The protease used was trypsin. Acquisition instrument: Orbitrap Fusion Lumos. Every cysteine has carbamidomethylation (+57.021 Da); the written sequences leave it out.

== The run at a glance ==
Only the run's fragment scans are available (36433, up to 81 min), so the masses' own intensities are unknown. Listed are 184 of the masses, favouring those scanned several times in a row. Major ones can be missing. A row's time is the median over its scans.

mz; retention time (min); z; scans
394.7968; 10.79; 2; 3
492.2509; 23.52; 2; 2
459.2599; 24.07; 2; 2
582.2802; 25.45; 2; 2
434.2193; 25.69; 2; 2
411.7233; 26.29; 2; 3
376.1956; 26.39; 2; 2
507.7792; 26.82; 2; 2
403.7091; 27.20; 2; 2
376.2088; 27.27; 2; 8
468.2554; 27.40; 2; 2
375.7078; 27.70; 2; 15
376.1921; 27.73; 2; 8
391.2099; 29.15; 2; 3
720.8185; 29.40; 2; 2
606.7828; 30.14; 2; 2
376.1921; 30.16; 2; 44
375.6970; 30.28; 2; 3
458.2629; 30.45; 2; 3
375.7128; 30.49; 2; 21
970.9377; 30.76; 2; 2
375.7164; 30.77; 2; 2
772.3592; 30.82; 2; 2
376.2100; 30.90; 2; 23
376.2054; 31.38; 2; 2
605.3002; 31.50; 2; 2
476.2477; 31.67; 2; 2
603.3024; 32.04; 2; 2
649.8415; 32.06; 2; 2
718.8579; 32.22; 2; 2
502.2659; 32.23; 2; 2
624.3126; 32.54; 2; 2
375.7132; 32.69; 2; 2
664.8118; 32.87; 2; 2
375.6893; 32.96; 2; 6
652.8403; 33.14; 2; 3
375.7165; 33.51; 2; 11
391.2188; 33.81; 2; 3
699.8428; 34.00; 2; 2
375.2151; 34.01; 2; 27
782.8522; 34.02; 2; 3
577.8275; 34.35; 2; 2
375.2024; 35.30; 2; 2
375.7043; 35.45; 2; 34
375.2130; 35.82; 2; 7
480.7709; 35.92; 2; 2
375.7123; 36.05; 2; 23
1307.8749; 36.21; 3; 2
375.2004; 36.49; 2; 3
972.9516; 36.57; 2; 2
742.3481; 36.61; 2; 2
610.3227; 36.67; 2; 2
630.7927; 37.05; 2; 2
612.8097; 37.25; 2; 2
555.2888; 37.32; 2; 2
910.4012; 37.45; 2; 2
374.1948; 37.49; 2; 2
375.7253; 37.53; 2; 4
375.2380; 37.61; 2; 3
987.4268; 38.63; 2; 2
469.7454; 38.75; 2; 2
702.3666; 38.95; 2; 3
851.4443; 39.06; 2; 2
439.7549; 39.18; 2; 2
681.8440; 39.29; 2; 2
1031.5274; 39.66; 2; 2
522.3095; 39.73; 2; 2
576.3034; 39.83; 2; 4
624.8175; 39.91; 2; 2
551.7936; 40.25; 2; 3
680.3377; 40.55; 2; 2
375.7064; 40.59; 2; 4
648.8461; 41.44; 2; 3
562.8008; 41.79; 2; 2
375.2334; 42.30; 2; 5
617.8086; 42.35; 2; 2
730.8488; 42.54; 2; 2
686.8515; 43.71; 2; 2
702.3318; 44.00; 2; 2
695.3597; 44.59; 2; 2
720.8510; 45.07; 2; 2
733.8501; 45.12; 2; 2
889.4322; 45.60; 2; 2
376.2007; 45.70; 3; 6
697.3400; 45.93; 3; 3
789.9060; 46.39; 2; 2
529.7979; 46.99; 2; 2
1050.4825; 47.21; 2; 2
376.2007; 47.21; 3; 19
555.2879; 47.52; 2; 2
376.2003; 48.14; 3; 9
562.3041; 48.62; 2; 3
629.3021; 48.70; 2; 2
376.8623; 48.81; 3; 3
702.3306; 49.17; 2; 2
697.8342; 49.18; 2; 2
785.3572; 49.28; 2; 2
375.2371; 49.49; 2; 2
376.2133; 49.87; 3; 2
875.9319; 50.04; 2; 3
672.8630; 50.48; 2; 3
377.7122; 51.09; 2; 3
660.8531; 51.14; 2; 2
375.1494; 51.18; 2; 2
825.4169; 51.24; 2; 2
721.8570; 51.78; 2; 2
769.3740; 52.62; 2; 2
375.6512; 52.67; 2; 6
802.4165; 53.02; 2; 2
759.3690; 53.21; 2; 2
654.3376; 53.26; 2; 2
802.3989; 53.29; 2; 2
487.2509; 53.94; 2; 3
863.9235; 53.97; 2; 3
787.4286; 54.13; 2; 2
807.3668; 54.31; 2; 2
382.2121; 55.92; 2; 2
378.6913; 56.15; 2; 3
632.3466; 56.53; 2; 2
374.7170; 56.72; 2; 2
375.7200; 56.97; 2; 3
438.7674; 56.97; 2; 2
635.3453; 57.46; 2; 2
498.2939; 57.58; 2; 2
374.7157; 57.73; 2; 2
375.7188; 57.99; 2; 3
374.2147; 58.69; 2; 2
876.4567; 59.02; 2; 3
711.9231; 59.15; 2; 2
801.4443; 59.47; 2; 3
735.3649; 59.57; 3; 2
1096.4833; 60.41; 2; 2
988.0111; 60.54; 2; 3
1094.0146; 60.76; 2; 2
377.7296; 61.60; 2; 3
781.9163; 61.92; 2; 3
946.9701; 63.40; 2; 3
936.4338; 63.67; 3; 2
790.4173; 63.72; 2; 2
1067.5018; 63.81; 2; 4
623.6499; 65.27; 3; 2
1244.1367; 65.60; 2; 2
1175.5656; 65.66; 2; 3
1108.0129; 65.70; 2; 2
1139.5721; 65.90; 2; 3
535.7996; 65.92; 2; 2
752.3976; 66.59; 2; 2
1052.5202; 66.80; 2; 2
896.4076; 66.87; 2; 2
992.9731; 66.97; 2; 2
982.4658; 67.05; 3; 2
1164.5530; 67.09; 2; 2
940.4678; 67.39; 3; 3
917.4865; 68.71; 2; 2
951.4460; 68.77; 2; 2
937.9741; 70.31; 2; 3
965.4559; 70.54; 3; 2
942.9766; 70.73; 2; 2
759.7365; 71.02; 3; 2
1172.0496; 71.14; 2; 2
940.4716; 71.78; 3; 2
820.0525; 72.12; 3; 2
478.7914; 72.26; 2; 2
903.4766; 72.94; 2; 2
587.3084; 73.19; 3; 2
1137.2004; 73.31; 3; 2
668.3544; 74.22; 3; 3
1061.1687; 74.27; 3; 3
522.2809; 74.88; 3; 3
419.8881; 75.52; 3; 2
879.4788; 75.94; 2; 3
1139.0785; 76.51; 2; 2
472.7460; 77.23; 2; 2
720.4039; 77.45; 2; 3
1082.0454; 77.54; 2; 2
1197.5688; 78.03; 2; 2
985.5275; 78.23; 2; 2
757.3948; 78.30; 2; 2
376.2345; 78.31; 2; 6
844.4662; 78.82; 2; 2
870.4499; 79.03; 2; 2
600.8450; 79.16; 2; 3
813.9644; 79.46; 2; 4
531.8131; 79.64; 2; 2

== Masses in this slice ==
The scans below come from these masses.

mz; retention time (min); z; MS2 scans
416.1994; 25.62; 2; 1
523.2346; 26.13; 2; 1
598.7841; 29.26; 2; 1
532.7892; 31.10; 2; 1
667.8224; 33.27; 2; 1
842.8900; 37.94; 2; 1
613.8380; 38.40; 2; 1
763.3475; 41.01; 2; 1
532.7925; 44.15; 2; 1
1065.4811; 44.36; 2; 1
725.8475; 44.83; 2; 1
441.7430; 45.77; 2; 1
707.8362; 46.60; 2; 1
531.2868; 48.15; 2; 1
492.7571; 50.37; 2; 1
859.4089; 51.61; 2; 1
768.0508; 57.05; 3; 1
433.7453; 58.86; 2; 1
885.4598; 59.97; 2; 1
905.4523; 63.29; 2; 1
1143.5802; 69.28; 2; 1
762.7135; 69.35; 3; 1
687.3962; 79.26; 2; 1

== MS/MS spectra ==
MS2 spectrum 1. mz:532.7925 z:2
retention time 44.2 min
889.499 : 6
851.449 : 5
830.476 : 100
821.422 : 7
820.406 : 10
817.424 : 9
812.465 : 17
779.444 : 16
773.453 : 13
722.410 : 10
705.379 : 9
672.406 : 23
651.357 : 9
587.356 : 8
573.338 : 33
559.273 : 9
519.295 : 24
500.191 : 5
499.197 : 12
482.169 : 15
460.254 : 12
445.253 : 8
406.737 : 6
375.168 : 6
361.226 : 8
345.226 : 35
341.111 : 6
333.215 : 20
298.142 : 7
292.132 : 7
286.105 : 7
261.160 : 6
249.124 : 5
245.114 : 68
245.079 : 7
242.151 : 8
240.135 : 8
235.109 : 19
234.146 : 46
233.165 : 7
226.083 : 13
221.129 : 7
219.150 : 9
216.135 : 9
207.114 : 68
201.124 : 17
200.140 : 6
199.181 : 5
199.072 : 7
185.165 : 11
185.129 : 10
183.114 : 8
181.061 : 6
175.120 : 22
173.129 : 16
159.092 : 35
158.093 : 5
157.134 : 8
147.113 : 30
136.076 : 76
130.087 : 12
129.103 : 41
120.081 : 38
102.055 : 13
Annotated peaks: none made
Ranking: not identified

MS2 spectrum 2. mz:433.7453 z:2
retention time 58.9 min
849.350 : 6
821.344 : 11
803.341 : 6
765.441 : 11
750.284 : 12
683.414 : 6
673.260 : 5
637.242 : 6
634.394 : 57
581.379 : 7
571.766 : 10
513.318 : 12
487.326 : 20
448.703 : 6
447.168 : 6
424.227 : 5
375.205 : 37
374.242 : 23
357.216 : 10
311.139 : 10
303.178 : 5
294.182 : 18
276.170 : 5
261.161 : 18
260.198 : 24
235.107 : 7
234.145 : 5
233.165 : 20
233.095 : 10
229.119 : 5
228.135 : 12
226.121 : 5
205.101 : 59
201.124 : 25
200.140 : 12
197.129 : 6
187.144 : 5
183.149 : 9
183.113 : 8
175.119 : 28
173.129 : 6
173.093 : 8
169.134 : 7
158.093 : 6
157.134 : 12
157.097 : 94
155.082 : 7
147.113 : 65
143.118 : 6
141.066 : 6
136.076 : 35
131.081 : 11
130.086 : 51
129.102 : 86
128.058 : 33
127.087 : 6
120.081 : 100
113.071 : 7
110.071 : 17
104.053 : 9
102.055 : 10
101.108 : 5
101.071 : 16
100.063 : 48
Annotated peaks: y(1) = 147.11, y(2) = 260.20, y(3) = 374.24, y(4) = 487.33, y(5) = 634.39, y(6) = 765.44, b(2) = 233.10, y(1)-H2O = 129.10, y(1)-NH3 = 130.09, y(3)-NH3 = 357.22, a(2) = 205.10, internal FLN = 375.21, imm K = 101.11, imm M = 104.05, imm F = 120.08
Ranking:
#1 TMFLNLK (prob. 0.99)

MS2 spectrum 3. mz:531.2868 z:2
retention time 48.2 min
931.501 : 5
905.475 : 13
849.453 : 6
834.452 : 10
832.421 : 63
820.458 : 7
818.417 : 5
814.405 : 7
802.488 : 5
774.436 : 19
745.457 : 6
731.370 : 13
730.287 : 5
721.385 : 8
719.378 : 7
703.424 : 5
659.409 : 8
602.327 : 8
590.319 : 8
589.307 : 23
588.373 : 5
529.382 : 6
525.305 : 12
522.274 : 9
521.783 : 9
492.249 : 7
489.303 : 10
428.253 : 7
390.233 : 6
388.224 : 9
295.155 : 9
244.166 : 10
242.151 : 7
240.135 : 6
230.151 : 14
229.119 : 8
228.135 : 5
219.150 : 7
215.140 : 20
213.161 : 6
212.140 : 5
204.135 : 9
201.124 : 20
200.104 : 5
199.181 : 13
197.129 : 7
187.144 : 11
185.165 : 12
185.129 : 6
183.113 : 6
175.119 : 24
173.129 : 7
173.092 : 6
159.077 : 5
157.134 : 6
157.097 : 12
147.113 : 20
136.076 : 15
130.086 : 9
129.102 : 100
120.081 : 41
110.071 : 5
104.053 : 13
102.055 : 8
Annotated peaks: y(1) = 147.11, y(4) = 390.23, y(5) = 489.30, y(6) = 588.37, y(7) = 659.41, y(8) = 774.44, y(9) = 905.48, b(2) = 157.10, b(9) = 814.41, y(1)-NH3 = 130.09, y(2)-H2O = 230.15, a(2) = 129.10, internal VAA = 242.15, imm M = 104.05
Ranking:
#1 GVMDAVVAATK (prob. 0.99)

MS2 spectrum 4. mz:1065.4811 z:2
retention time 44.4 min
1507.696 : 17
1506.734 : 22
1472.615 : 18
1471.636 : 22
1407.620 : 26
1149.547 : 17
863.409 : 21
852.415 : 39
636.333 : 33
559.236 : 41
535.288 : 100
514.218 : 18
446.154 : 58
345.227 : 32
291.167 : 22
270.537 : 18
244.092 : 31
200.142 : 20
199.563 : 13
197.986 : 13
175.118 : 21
Annotated peaks: y(3) = 291.17, y(5) = 535.29, y(6) = 636.33, y(8) = 852.42, y(14) = 1471.64, b(4) = 446.15, b(5) = 559.24, internal EN = 244.09
Ranking:
#1 DSENIVSM[Oxidation]N[Deamidated]AAQSETPFGSK with an M+1 precursor (prob. 0.70)
#2 DSENIVSM[Oxidation]NAAQ[Deamidated]SETPFGSK with an M+1 precursor (prob. 0.15)
#3 another sequence or form (prob. 0.15)

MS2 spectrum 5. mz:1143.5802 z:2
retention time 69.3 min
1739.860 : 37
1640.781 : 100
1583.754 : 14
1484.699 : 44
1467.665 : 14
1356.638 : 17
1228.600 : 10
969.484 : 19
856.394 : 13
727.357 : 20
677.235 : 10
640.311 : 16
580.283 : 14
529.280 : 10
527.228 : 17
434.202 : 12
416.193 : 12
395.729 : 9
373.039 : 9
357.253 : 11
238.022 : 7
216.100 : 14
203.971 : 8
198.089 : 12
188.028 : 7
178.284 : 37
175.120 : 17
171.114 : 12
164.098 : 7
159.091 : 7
Annotated peaks: y(1) = 175.12, y(4) = 580.28, y(5) = 727.36, y(6) = 856.39, y(7) = 969.48, y(9) = 1228.60, y(10) = 1356.64, y(11) = 1484.70, y(12) = 1583.75, y(13) = 1640.78, y(14) = 1739.86, b(4) = 434.20, y(11)-NH3 = 1467.67, b(4)-H2O = 416.19, b(5)-H2O = 529.28, internal NT-H2O = 198.09, internal NT = 216.10
Ranking:
#1 FANTLVGVQQQMLEFNQYR (prob. 0.99)

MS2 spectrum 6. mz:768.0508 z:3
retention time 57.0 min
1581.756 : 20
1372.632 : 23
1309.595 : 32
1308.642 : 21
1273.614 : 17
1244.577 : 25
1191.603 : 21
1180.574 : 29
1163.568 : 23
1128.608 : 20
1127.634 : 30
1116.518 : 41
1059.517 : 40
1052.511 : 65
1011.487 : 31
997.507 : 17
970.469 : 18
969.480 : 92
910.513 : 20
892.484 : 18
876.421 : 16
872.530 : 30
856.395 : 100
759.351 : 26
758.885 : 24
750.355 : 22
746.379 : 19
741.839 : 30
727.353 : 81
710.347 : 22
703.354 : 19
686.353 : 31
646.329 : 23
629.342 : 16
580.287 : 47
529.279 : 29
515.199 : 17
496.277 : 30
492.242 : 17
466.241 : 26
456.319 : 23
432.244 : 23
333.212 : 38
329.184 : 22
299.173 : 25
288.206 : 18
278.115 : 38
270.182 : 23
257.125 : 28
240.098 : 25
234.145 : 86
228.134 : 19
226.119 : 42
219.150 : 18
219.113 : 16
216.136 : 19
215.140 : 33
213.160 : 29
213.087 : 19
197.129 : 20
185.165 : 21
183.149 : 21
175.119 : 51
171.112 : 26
Compared with scan 5, this peptide measures about 15.98 Da heavier. The peaks in common include that scan's y(1), y(4), y(5), y(6) and y(7). Shifted by that mass: that scan's y(9) to 1244.58, y(10) to 1372.63.
Annotated peaks: y(1) = 175.12, y(3) = 466.24, y(4) = 580.29, y(5) = 727.35, y(6) = 856.40, y(7) = 969.48, y(8) = 1116.52, y(9) = 1244.58, y(10) = 1372.63, b(2) = 219.11, y(8)-CH4SO = 1052.51, y(9)-CH4SO = 1180.57, y(10)-CH4SO = 1308.64, y(11)-H2O^2+ = 741.84, y(12)-H2O = 1581.76, b(5)-H2O = 529.28, b(7)-NH3 = 686.35, internal LVG = 270.18, internal NTL = 329.18
Ranking:
#1 FANTLVGVQQQM[Oxidation]LEFNQYR (prob. 0.99)

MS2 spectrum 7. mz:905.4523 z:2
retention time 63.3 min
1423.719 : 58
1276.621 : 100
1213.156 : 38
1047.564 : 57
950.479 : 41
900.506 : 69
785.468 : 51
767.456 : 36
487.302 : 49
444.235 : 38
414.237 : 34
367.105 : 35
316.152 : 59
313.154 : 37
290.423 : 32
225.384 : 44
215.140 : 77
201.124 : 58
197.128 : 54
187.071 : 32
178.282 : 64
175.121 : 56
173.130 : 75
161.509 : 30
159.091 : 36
Annotated peaks: y(1) = 175.12, y(4) = 487.30, y(7) = 785.47, y(8) = 900.51, y(9) = 1047.56, y(11) = 1276.62, y(12) = 1423.72, b(2) = 201.12, b(3) = 316.15, a(2) = 173.13, internal DA = 187.07
Ranking:
#1 SIDAFDNFDNIALAQR (prob. 0.99)

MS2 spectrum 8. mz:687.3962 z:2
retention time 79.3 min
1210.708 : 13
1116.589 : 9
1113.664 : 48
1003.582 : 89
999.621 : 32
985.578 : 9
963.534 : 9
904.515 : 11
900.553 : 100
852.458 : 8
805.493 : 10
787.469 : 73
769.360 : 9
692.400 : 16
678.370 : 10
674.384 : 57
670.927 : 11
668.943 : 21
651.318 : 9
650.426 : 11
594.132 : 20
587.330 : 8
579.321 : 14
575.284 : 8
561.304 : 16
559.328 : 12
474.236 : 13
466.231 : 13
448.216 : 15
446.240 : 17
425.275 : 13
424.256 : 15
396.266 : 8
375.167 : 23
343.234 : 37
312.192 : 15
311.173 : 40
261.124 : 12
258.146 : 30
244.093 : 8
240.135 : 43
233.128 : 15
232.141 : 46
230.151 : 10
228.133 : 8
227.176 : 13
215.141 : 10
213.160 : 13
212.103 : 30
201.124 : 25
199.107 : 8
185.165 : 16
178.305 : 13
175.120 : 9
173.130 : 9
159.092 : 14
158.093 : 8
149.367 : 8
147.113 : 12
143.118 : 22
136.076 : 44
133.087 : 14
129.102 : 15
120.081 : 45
Annotated peaks: y(1) = 175.12, y(2) = 232.14, y(4) = 448.22, y(5) = 561.30, y(6) = 674.38, y(7) = 787.47, y(8) = 900.55, y(9) = 999.62, y(10) = 1113.66, y(11) = 1210.71, b(2) = 261.12, b(3) = 375.17, b(4) = 474.24, y(1)-NH3 = 158.09, a(2) = 233.13, a(4) = 446.24, internal PNV = 311.17, internal PNVL = 424.26, internal PNVLII = 650.43, imm Y = 136.08
Ranking:
#1 YPNVLIILTDGR (prob. 0.99)

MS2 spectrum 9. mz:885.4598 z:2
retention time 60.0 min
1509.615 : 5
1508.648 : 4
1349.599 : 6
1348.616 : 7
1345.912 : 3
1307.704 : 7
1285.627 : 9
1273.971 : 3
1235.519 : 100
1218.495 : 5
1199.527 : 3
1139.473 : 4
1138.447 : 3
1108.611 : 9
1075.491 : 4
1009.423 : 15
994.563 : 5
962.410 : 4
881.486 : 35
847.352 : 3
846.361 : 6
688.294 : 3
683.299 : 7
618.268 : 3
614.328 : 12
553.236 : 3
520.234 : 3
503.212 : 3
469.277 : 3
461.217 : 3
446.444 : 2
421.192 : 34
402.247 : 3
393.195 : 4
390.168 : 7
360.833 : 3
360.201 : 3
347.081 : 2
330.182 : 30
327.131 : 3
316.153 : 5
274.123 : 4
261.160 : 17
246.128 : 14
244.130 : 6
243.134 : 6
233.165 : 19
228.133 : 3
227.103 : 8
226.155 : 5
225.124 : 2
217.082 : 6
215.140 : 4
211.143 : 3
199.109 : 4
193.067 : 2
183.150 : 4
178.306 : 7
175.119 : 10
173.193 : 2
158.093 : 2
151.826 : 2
Annotated peaks: y(1) = 175.12, y(3) = 402.25, y(5) = 614.33, y(8) = 881.49, y(9) = 994.56, y(10) = 1108.61, y(12) = 1307.70, b(2) = 217.08, b(3) = 316.15, y(1)-NH3 = 158.09
Ranking:
#1 SEVFAQNLPGIPDNIR (prob. 0.90)

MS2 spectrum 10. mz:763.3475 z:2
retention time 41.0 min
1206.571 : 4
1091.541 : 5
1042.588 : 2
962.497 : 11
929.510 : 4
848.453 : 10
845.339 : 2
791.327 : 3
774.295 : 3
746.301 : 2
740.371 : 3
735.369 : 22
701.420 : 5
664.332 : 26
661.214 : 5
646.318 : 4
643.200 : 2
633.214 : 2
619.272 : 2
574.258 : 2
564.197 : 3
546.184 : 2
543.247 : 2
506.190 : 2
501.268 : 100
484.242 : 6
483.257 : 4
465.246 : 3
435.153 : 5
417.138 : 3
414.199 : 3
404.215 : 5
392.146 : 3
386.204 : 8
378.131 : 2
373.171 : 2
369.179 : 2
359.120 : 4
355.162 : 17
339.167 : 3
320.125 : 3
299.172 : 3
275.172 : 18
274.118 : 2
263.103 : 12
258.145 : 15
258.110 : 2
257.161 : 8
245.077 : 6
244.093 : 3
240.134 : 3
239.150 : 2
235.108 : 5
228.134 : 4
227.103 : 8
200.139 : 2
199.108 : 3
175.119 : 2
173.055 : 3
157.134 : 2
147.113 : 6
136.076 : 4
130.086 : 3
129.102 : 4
Annotated peaks: y(1) = 147.11, y(2) = 275.17, y(3) = 404.22, y(4) = 501.27, y(5) = 664.33, y(6) = 735.37, y(7) = 848.45, y(8) = 962.50, y(9) = 1091.54, y(10) = 1206.57, b(2) = 173.06, b(3) = 320.13, b(4) = 435.15, b(5) = 564.20, b(7) = 791.33, y(1)-H2O = 129.10, y(1)-NH3 = 130.09, y(2)-H2O = 257.16, y(2)-NH3 = 258.15, y(3)-H2O = 386.20, y(4)-H2O = 483.26, y(4)-NH3 = 484.24, y(5)-H2O = 646.32, b(4)-H2O = 417.14, b(5)-H2O = 546.18, b(6)-NH3 = 661.21, b(7)-NH3 = 774.30, b(8)-NH3 = 845.34, internal PE-CO = 199.11, internal NL-CO = 200.14, internal PE = 227.10, internal NL = 228.13, internal AY = 235.11, internal EN = 244.09, internal DE = 245.08, internal EQ = 258.11, internal DF = 263.10, internal NLA = 299.17, internal PEQ = 355.16, internal DEN = 359.12, internal DFD = 378.13, internal FDE = 392.15, internal FDEN = 506.19, imm Y = 136.08
Ranking:
#1 GDFDENLAYPEQK (prob. 0.99)

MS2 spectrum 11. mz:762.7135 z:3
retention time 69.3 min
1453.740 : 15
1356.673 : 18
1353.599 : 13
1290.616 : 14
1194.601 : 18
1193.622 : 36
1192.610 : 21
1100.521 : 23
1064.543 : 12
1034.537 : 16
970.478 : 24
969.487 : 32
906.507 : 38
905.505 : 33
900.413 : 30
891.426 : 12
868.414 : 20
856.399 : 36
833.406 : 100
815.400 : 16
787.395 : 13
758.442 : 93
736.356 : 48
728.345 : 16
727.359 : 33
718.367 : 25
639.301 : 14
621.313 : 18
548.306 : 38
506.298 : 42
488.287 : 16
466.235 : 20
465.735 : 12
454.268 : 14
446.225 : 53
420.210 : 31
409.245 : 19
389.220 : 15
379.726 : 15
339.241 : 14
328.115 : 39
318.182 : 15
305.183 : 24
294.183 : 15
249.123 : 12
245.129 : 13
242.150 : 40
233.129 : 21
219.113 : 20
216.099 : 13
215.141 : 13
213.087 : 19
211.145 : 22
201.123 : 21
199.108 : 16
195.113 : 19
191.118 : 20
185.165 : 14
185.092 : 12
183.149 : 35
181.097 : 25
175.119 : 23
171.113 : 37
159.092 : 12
The same neutral mass as scan 5, at another charge and at about the same time. The peaks in common include scan 5's y(1), y(5), y(6) and y(7).
Annotated peaks: y(1) = 175.12, y(3) = 466.24, y(5) = 727.36, y(6) = 856.40, y(7) = 969.49, y(8) = 1100.52, y(17)^2+ = 1034.54, b(2) = 219.11, a(2) = 191.12
Ranking:
#1 FANTLVGVQQQMLEFNQYR (prob. 0.75)
#2 another sequence or form (prob. 0.25)

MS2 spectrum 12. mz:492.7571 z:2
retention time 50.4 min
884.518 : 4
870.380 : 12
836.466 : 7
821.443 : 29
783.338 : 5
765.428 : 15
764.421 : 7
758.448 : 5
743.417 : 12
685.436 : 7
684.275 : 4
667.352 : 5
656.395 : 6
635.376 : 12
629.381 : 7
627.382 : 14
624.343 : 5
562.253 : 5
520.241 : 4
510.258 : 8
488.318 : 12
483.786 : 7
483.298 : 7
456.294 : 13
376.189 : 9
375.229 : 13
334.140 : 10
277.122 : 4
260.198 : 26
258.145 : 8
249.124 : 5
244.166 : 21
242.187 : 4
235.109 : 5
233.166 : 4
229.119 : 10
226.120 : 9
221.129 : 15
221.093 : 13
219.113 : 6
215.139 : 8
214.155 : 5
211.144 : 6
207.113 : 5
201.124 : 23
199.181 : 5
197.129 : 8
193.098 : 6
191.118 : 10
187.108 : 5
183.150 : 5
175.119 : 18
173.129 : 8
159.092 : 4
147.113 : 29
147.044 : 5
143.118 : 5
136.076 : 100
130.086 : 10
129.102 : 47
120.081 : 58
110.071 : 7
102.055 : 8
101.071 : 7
Annotated peaks: y(1) = 147.11, y(2) = 260.20, y(3) = 375.23, y(5) = 635.38, y(6) = 764.42, y(7) = 821.44, b(2) = 221.09, y(1)-H2O = 129.10, y(1)-NH3 = 130.09, y(2)-H2O = 242.19, a(2) = 193.10, internal GEF = 334.14, internal FID = 376.19, imm E = 102.06, imm F = 120.08, imm Y = 136.08
Ranking:
#1 YGEFIDLK (prob. 0.99)

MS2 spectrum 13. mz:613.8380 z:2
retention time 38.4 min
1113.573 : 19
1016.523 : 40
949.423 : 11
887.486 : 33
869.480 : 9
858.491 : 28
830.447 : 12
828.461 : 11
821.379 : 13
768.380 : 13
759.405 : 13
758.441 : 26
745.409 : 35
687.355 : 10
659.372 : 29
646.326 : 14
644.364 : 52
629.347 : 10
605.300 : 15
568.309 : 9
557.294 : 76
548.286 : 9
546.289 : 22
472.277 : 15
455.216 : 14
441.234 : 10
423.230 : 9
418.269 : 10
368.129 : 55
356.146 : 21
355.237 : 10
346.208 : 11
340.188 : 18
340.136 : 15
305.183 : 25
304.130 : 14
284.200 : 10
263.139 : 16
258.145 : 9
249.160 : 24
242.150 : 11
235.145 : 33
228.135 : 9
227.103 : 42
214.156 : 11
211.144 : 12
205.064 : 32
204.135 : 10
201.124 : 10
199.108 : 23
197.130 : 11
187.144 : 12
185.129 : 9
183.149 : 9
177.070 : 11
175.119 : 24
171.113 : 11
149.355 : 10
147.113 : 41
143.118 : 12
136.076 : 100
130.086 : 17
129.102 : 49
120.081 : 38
Annotated peaks: y(1) = 147.11, y(3) = 346.21, y(5) = 546.29, y(6) = 659.37, y(7) = 758.44, y(8) = 887.49, y(9) = 1016.52, y(10) = 1113.57, y(10)^2+ = 557.29, b(2) = 211.14, b(3) = 340.19, y(1)-H2O = 129.10, y(1)-NH3 = 130.09, y(2)-NH3 = 258.15, y(8)-H2O = 869.48, y(10)-H2O^2+ = 548.29, a(2) = 183.15, internal VLA = 284.20, internal PEE = 356.15, internal PEEV = 455.22
Ranking:
#1 LPEEVLAQ[Deamidated]AQK (prob. 0.95)

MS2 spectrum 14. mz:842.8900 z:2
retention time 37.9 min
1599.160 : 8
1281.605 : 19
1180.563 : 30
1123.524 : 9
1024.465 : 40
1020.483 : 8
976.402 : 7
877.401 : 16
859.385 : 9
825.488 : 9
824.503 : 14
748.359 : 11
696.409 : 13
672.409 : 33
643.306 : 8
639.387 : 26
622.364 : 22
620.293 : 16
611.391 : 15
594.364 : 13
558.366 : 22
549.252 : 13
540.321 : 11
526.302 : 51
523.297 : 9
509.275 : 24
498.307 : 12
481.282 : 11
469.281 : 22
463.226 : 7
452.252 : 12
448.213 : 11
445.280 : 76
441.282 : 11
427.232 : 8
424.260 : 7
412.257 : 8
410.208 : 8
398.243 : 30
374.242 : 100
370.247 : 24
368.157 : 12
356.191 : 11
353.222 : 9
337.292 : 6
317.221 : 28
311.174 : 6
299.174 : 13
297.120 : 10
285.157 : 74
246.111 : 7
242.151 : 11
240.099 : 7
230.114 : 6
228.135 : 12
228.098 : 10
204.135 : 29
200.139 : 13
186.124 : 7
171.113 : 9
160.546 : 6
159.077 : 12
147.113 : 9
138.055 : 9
Annotated peaks: none made
Ranking: unknown

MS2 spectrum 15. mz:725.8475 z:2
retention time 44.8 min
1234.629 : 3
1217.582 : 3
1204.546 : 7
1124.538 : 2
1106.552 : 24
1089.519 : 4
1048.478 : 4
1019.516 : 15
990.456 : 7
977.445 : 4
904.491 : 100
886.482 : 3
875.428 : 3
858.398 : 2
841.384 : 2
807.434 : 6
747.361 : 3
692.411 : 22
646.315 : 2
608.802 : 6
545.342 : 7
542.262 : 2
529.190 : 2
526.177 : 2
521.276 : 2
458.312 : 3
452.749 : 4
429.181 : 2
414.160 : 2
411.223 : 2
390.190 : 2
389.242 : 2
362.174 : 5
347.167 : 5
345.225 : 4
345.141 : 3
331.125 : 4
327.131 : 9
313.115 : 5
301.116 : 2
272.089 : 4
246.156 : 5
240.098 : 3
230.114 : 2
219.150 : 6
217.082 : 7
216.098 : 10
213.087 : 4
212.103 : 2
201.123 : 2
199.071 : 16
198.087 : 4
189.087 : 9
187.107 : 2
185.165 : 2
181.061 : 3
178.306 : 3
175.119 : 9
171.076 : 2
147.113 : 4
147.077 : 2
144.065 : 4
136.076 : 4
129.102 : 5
Annotated peaks: y(1) = 175.12, y(2) = 246.16, y(3) = 345.23, y(4) = 458.31, y(5) = 545.34, y(6) = 692.41, y(7) = 807.43, y(8) = 904.49, y(8)^2+ = 452.75, y(9) = 1019.52, y(10) = 1106.55, b(2) = 217.08, b(3) = 345.14, y(8)-H2O = 886.48, y(10)-NH3 = 1089.52, y(11)-NH3 = 1217.58, y(11)-H2O^2+ = 608.80, b(2)-H2O = 199.07, b(3)-H2O = 327.13, b(4)-H2O = 414.16, b(5)-H2O = 529.19, a(2) = 189.09, internal QS-H2O = 198.09, internal SI = 201.12, internal TQ-H2O = 212.10, internal DP = 213.09, internal QS = 216.10, internal TQ = 230.11, internal QSD-H2O = 313.12, internal QSD = 331.13
Ranking:
#1 DTQSDPDFSIVAR (prob. 0.99)

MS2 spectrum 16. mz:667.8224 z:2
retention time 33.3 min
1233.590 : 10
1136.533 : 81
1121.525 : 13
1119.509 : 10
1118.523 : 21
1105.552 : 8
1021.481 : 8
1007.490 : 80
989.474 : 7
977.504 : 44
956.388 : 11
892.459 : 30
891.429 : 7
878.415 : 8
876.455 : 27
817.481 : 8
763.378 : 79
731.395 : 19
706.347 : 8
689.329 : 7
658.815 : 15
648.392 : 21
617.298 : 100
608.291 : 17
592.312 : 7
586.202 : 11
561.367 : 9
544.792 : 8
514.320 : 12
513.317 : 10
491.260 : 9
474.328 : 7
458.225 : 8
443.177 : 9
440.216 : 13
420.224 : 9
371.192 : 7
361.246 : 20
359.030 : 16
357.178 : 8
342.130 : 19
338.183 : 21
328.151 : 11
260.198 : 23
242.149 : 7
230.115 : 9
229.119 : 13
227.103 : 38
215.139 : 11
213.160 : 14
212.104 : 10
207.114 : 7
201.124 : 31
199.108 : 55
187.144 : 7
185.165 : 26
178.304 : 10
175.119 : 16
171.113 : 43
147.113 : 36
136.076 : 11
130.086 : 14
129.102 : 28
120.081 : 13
Annotated peaks: none made
Ranking: no peptide assigned

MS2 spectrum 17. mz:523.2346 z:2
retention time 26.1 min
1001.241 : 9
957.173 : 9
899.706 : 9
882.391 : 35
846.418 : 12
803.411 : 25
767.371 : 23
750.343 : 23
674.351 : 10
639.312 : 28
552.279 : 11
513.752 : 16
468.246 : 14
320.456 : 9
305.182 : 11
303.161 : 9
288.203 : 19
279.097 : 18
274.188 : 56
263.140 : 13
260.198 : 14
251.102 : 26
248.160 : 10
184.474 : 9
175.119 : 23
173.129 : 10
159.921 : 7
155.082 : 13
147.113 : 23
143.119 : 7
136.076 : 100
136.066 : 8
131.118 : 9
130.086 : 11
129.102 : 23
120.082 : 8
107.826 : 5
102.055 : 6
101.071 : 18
Annotated peaks: y(1) = 175.12, y(2) = 274.19, y(4) = 552.28, y(5) = 639.31, y(6) = 767.37, y(7) = 882.39, b(2) = 279.10, y(6)-NH3 = 750.34, a(2) = 251.10, imm Q = 101.07, imm Y = 136.08
Ranking:
#1 YDQSYDVR (prob. 0.99)

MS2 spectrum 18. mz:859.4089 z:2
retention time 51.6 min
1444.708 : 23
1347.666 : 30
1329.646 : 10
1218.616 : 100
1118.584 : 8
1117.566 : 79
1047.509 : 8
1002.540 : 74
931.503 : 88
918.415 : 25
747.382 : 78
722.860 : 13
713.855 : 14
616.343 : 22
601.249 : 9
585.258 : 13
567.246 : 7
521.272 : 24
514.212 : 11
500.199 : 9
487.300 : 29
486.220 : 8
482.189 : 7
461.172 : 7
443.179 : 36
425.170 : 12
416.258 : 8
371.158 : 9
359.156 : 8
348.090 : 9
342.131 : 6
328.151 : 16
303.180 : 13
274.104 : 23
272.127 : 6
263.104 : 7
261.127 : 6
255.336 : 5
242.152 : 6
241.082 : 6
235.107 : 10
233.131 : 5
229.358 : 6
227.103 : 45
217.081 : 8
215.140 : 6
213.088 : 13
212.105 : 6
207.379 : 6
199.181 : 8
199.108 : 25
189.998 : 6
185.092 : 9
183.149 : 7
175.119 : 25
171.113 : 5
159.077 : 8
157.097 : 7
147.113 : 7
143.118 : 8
Annotated peaks: none made
Ranking: not identified

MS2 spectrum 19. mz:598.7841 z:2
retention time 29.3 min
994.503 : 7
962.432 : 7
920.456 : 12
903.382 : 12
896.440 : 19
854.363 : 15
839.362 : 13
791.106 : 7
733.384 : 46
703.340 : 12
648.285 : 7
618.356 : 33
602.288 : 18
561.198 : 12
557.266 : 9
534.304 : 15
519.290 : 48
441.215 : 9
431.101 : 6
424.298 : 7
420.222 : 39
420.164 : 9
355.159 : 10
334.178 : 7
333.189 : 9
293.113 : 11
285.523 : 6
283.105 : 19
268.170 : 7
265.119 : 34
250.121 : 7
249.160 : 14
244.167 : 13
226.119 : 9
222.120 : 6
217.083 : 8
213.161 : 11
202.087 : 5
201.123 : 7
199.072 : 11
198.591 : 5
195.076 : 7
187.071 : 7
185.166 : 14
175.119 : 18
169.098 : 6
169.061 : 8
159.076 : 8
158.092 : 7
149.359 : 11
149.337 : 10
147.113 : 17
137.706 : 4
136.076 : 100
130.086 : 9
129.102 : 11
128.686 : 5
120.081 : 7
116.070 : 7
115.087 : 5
Annotated peaks: y(1) = 175.12, y(3) = 333.19, y(4) = 420.22, y(5) = 519.29, y(6) = 618.36, y(7) = 733.38, y(8) = 896.44, b(2) = 187.07, y(1)-NH3 = 158.09, b(2)-H2O = 169.06, b(3)-H2O = 283.11, b(5)-H2O = 561.20, b(9)-H2O = 903.38, a(2) = 159.08, imm Y = 136.08
Ranking:
#1 EGNYDVVSGTR (prob. 0.99)

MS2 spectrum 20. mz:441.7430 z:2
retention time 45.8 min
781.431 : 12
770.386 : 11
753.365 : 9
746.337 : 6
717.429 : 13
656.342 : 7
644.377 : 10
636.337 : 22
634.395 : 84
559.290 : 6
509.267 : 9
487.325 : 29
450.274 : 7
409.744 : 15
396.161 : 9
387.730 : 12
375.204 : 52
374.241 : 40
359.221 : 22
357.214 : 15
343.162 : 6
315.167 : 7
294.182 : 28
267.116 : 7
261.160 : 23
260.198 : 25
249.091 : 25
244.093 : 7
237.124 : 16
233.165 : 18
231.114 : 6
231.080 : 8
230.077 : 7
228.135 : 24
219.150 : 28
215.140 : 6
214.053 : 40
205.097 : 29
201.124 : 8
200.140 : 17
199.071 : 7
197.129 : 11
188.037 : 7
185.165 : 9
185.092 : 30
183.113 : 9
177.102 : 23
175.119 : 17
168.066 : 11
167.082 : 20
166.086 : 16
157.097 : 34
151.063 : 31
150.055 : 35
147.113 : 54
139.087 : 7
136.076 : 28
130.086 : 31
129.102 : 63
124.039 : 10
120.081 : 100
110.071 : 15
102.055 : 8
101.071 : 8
Against scan 2, this peptide measures about 16.00 Da heavier. The peaks in common include that scan's y(1), y(2), y(3), y(4) and y(5). Shifted by that mass: that scan's b(2) to 249.09, y(6) to 781.43.
Annotated peaks: y(1) = 147.11, y(2) = 260.20, y(3) = 374.24, y(4) = 487.33, y(5) = 634.40, y(6) = 781.43, b(2) = 249.09, b(3) = 396.16, y(1)-H2O = 129.10, y(1)-NH3 = 130.09, y(3)-NH3 = 357.21, y(6)-CH4SO = 717.43, b(2)-CH4SO = 185.09, b(2)-H2O = 231.08, b(5)-CH4SO = 559.29, p-CH4SO^2+ = 409.74, internal FLN = 375.20, imm F = 120.08
Ranking:
#1 TM[Oxidation]FLNLK (prob. 0.99)

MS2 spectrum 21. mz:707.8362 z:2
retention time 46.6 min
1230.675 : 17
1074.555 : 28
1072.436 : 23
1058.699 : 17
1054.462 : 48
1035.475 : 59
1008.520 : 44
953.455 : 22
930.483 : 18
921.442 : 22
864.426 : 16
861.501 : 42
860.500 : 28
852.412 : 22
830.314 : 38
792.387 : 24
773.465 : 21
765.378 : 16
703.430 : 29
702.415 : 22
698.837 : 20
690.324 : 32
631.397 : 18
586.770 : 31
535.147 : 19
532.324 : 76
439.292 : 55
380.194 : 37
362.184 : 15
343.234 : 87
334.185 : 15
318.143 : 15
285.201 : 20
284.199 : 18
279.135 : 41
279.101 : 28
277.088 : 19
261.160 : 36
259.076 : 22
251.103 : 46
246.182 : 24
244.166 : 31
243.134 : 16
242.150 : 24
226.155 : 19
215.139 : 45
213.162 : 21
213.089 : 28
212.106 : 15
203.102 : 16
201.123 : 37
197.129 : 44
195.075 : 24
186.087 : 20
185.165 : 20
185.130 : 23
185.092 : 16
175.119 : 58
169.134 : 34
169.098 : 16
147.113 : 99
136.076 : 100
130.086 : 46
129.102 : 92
Annotated peaks: y(1) = 147.11, y(2) = 246.18, y(3) = 343.23, y(7) = 792.39, y(8) = 921.44, y(9) = 1035.48, y(10)^2+ = 586.77, b(2) = 243.13, b(3) = 380.19, b(9) = 1072.44, y(1)-H2O = 129.10, y(1)-NH3 = 130.09, b(3)-H2O = 362.18, a(2) = 215.14, p-H2O^2+ = 698.84, imm Y = 136.08
Ranking:
#1 EIHNQ[Deamidated]NGYDPVK (prob. 0.65)
#2 EIHNQN[Deamidated]GYDPVK (prob. 0.25)
#3 EIHN[Deamidated]QNGYDPVK (prob. 0.05)

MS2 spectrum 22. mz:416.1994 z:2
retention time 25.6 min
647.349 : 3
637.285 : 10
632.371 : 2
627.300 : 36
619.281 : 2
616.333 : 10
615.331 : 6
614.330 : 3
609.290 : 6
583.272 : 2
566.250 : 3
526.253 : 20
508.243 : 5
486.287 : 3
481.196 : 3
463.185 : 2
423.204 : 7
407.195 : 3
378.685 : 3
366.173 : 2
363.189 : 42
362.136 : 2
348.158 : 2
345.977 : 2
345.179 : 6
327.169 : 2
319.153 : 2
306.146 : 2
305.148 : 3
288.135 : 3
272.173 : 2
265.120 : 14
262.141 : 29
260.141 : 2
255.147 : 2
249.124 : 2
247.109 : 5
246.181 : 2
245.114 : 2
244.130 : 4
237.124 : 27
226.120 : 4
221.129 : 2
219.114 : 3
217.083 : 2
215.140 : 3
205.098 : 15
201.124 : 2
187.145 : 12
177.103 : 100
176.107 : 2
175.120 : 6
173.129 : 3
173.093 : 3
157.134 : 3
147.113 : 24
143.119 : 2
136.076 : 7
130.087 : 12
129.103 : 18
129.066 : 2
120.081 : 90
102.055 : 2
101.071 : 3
Annotated peaks: y(1) = 147.11, y(2) = 262.14, y(3) = 363.19, y(4) = 526.25, y(5) = 627.30, b(2) = 205.10, b(3) = 306.15, y(1)-H2O = 129.10, y(1)-NH3 = 130.09, y(2)-H2O = 244.13, y(2)-NH3 = 245.11, y(3)-H2O = 345.18, y(4)-H2O = 508.24, y(5)-H2O = 609.29, y(5)-H2O^2+ = 305.15, y(6)-H2O^2+ = 378.69, b(3)-H2O = 288.14, a(2) = 177.10, p-H2O^2+ = 407.20, internal TD = 217.08, internal FT-CO = 221.13, internal TY-CO = 237.12, internal TY-H2O = 247.11, internal FT = 249.12, internal TY = 265.12, internal TYTD = 481.20, imm F = 120.08, imm Y = 136.08
Ranking:
#1 GFTYTDK (prob. 0.85)
#2 another sequence or form (prob. 0.15)

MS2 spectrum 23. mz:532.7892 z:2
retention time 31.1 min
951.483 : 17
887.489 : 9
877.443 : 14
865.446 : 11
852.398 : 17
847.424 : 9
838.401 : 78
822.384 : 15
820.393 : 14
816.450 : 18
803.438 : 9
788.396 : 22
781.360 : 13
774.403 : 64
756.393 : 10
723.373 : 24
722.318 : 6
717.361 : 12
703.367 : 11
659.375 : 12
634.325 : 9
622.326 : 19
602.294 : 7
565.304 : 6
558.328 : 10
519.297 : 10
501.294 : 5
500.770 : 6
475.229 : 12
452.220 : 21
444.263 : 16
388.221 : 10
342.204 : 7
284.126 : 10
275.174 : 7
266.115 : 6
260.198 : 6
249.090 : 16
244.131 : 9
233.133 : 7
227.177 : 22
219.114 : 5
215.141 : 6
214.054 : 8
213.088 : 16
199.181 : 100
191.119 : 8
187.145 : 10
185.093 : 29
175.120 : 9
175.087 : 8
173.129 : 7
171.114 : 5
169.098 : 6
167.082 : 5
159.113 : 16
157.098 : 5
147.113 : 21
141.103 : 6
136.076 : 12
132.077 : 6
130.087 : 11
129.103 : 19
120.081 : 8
Annotated peaks: y(1) = 147.11, y(4) = 452.22, y(5) = 565.30, y(6) = 622.33, y(7) = 723.37, y(8) = 838.40, y(9) = 951.48, b(2) = 227.18, b(3) = 342.20, y(1)-H2O = 129.10, y(1)-NH3 = 130.09, y(4)-CH4SO = 388.22, y(6)-CH4SO = 558.33, y(7)-CH4SO = 659.38, y(8)-CH4SO = 774.40, y(8)-H2O = 820.39, y(9)-CH4SO = 887.49, a(2) = 199.18
Ranking:
#1 LIDTGIGM[Oxidation]TK (prob. 0.99)

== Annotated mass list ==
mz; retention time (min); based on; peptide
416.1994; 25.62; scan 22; GFTYTDK
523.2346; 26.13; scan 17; YDQSYDVR
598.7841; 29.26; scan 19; EGNYDVVSGTR
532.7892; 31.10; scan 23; LIDTGIGM[Oxidation]TK
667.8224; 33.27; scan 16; unassigned
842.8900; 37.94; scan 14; unassigned
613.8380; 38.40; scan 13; LPEEVLAQ[Deamidated]AQK
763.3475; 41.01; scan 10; GDFDENLAYPEQK
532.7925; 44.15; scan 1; unassigned
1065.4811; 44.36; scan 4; DSENIVSM[Oxidation]N[Deamidated]AAQSETPFGSK with an M+1 precursor (uncertain)
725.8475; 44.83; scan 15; DTQSDPDFSIVAR
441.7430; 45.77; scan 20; TM[Oxidation]FLNLK
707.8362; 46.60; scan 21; EIHNQ[Deamidated]NGYDPVK (site uncertain)
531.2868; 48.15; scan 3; GVMDAVVAATK
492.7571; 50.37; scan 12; YGEFIDLK
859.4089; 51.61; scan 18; unassigned
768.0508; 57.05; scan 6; FANTLVGVQQQM[Oxidation]LEFNQYR
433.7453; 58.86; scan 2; TMFLNLK
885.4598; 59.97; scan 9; SEVFAQNLPGIPDNIR
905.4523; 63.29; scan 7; SIDAFDNFDNIALAQR
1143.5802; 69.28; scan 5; FANTLVGVQQQMLEFNQYR
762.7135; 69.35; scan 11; FANTLVGVQQQMLEFNQYR (uncertain)
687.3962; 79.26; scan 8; YPNVLIILTDGR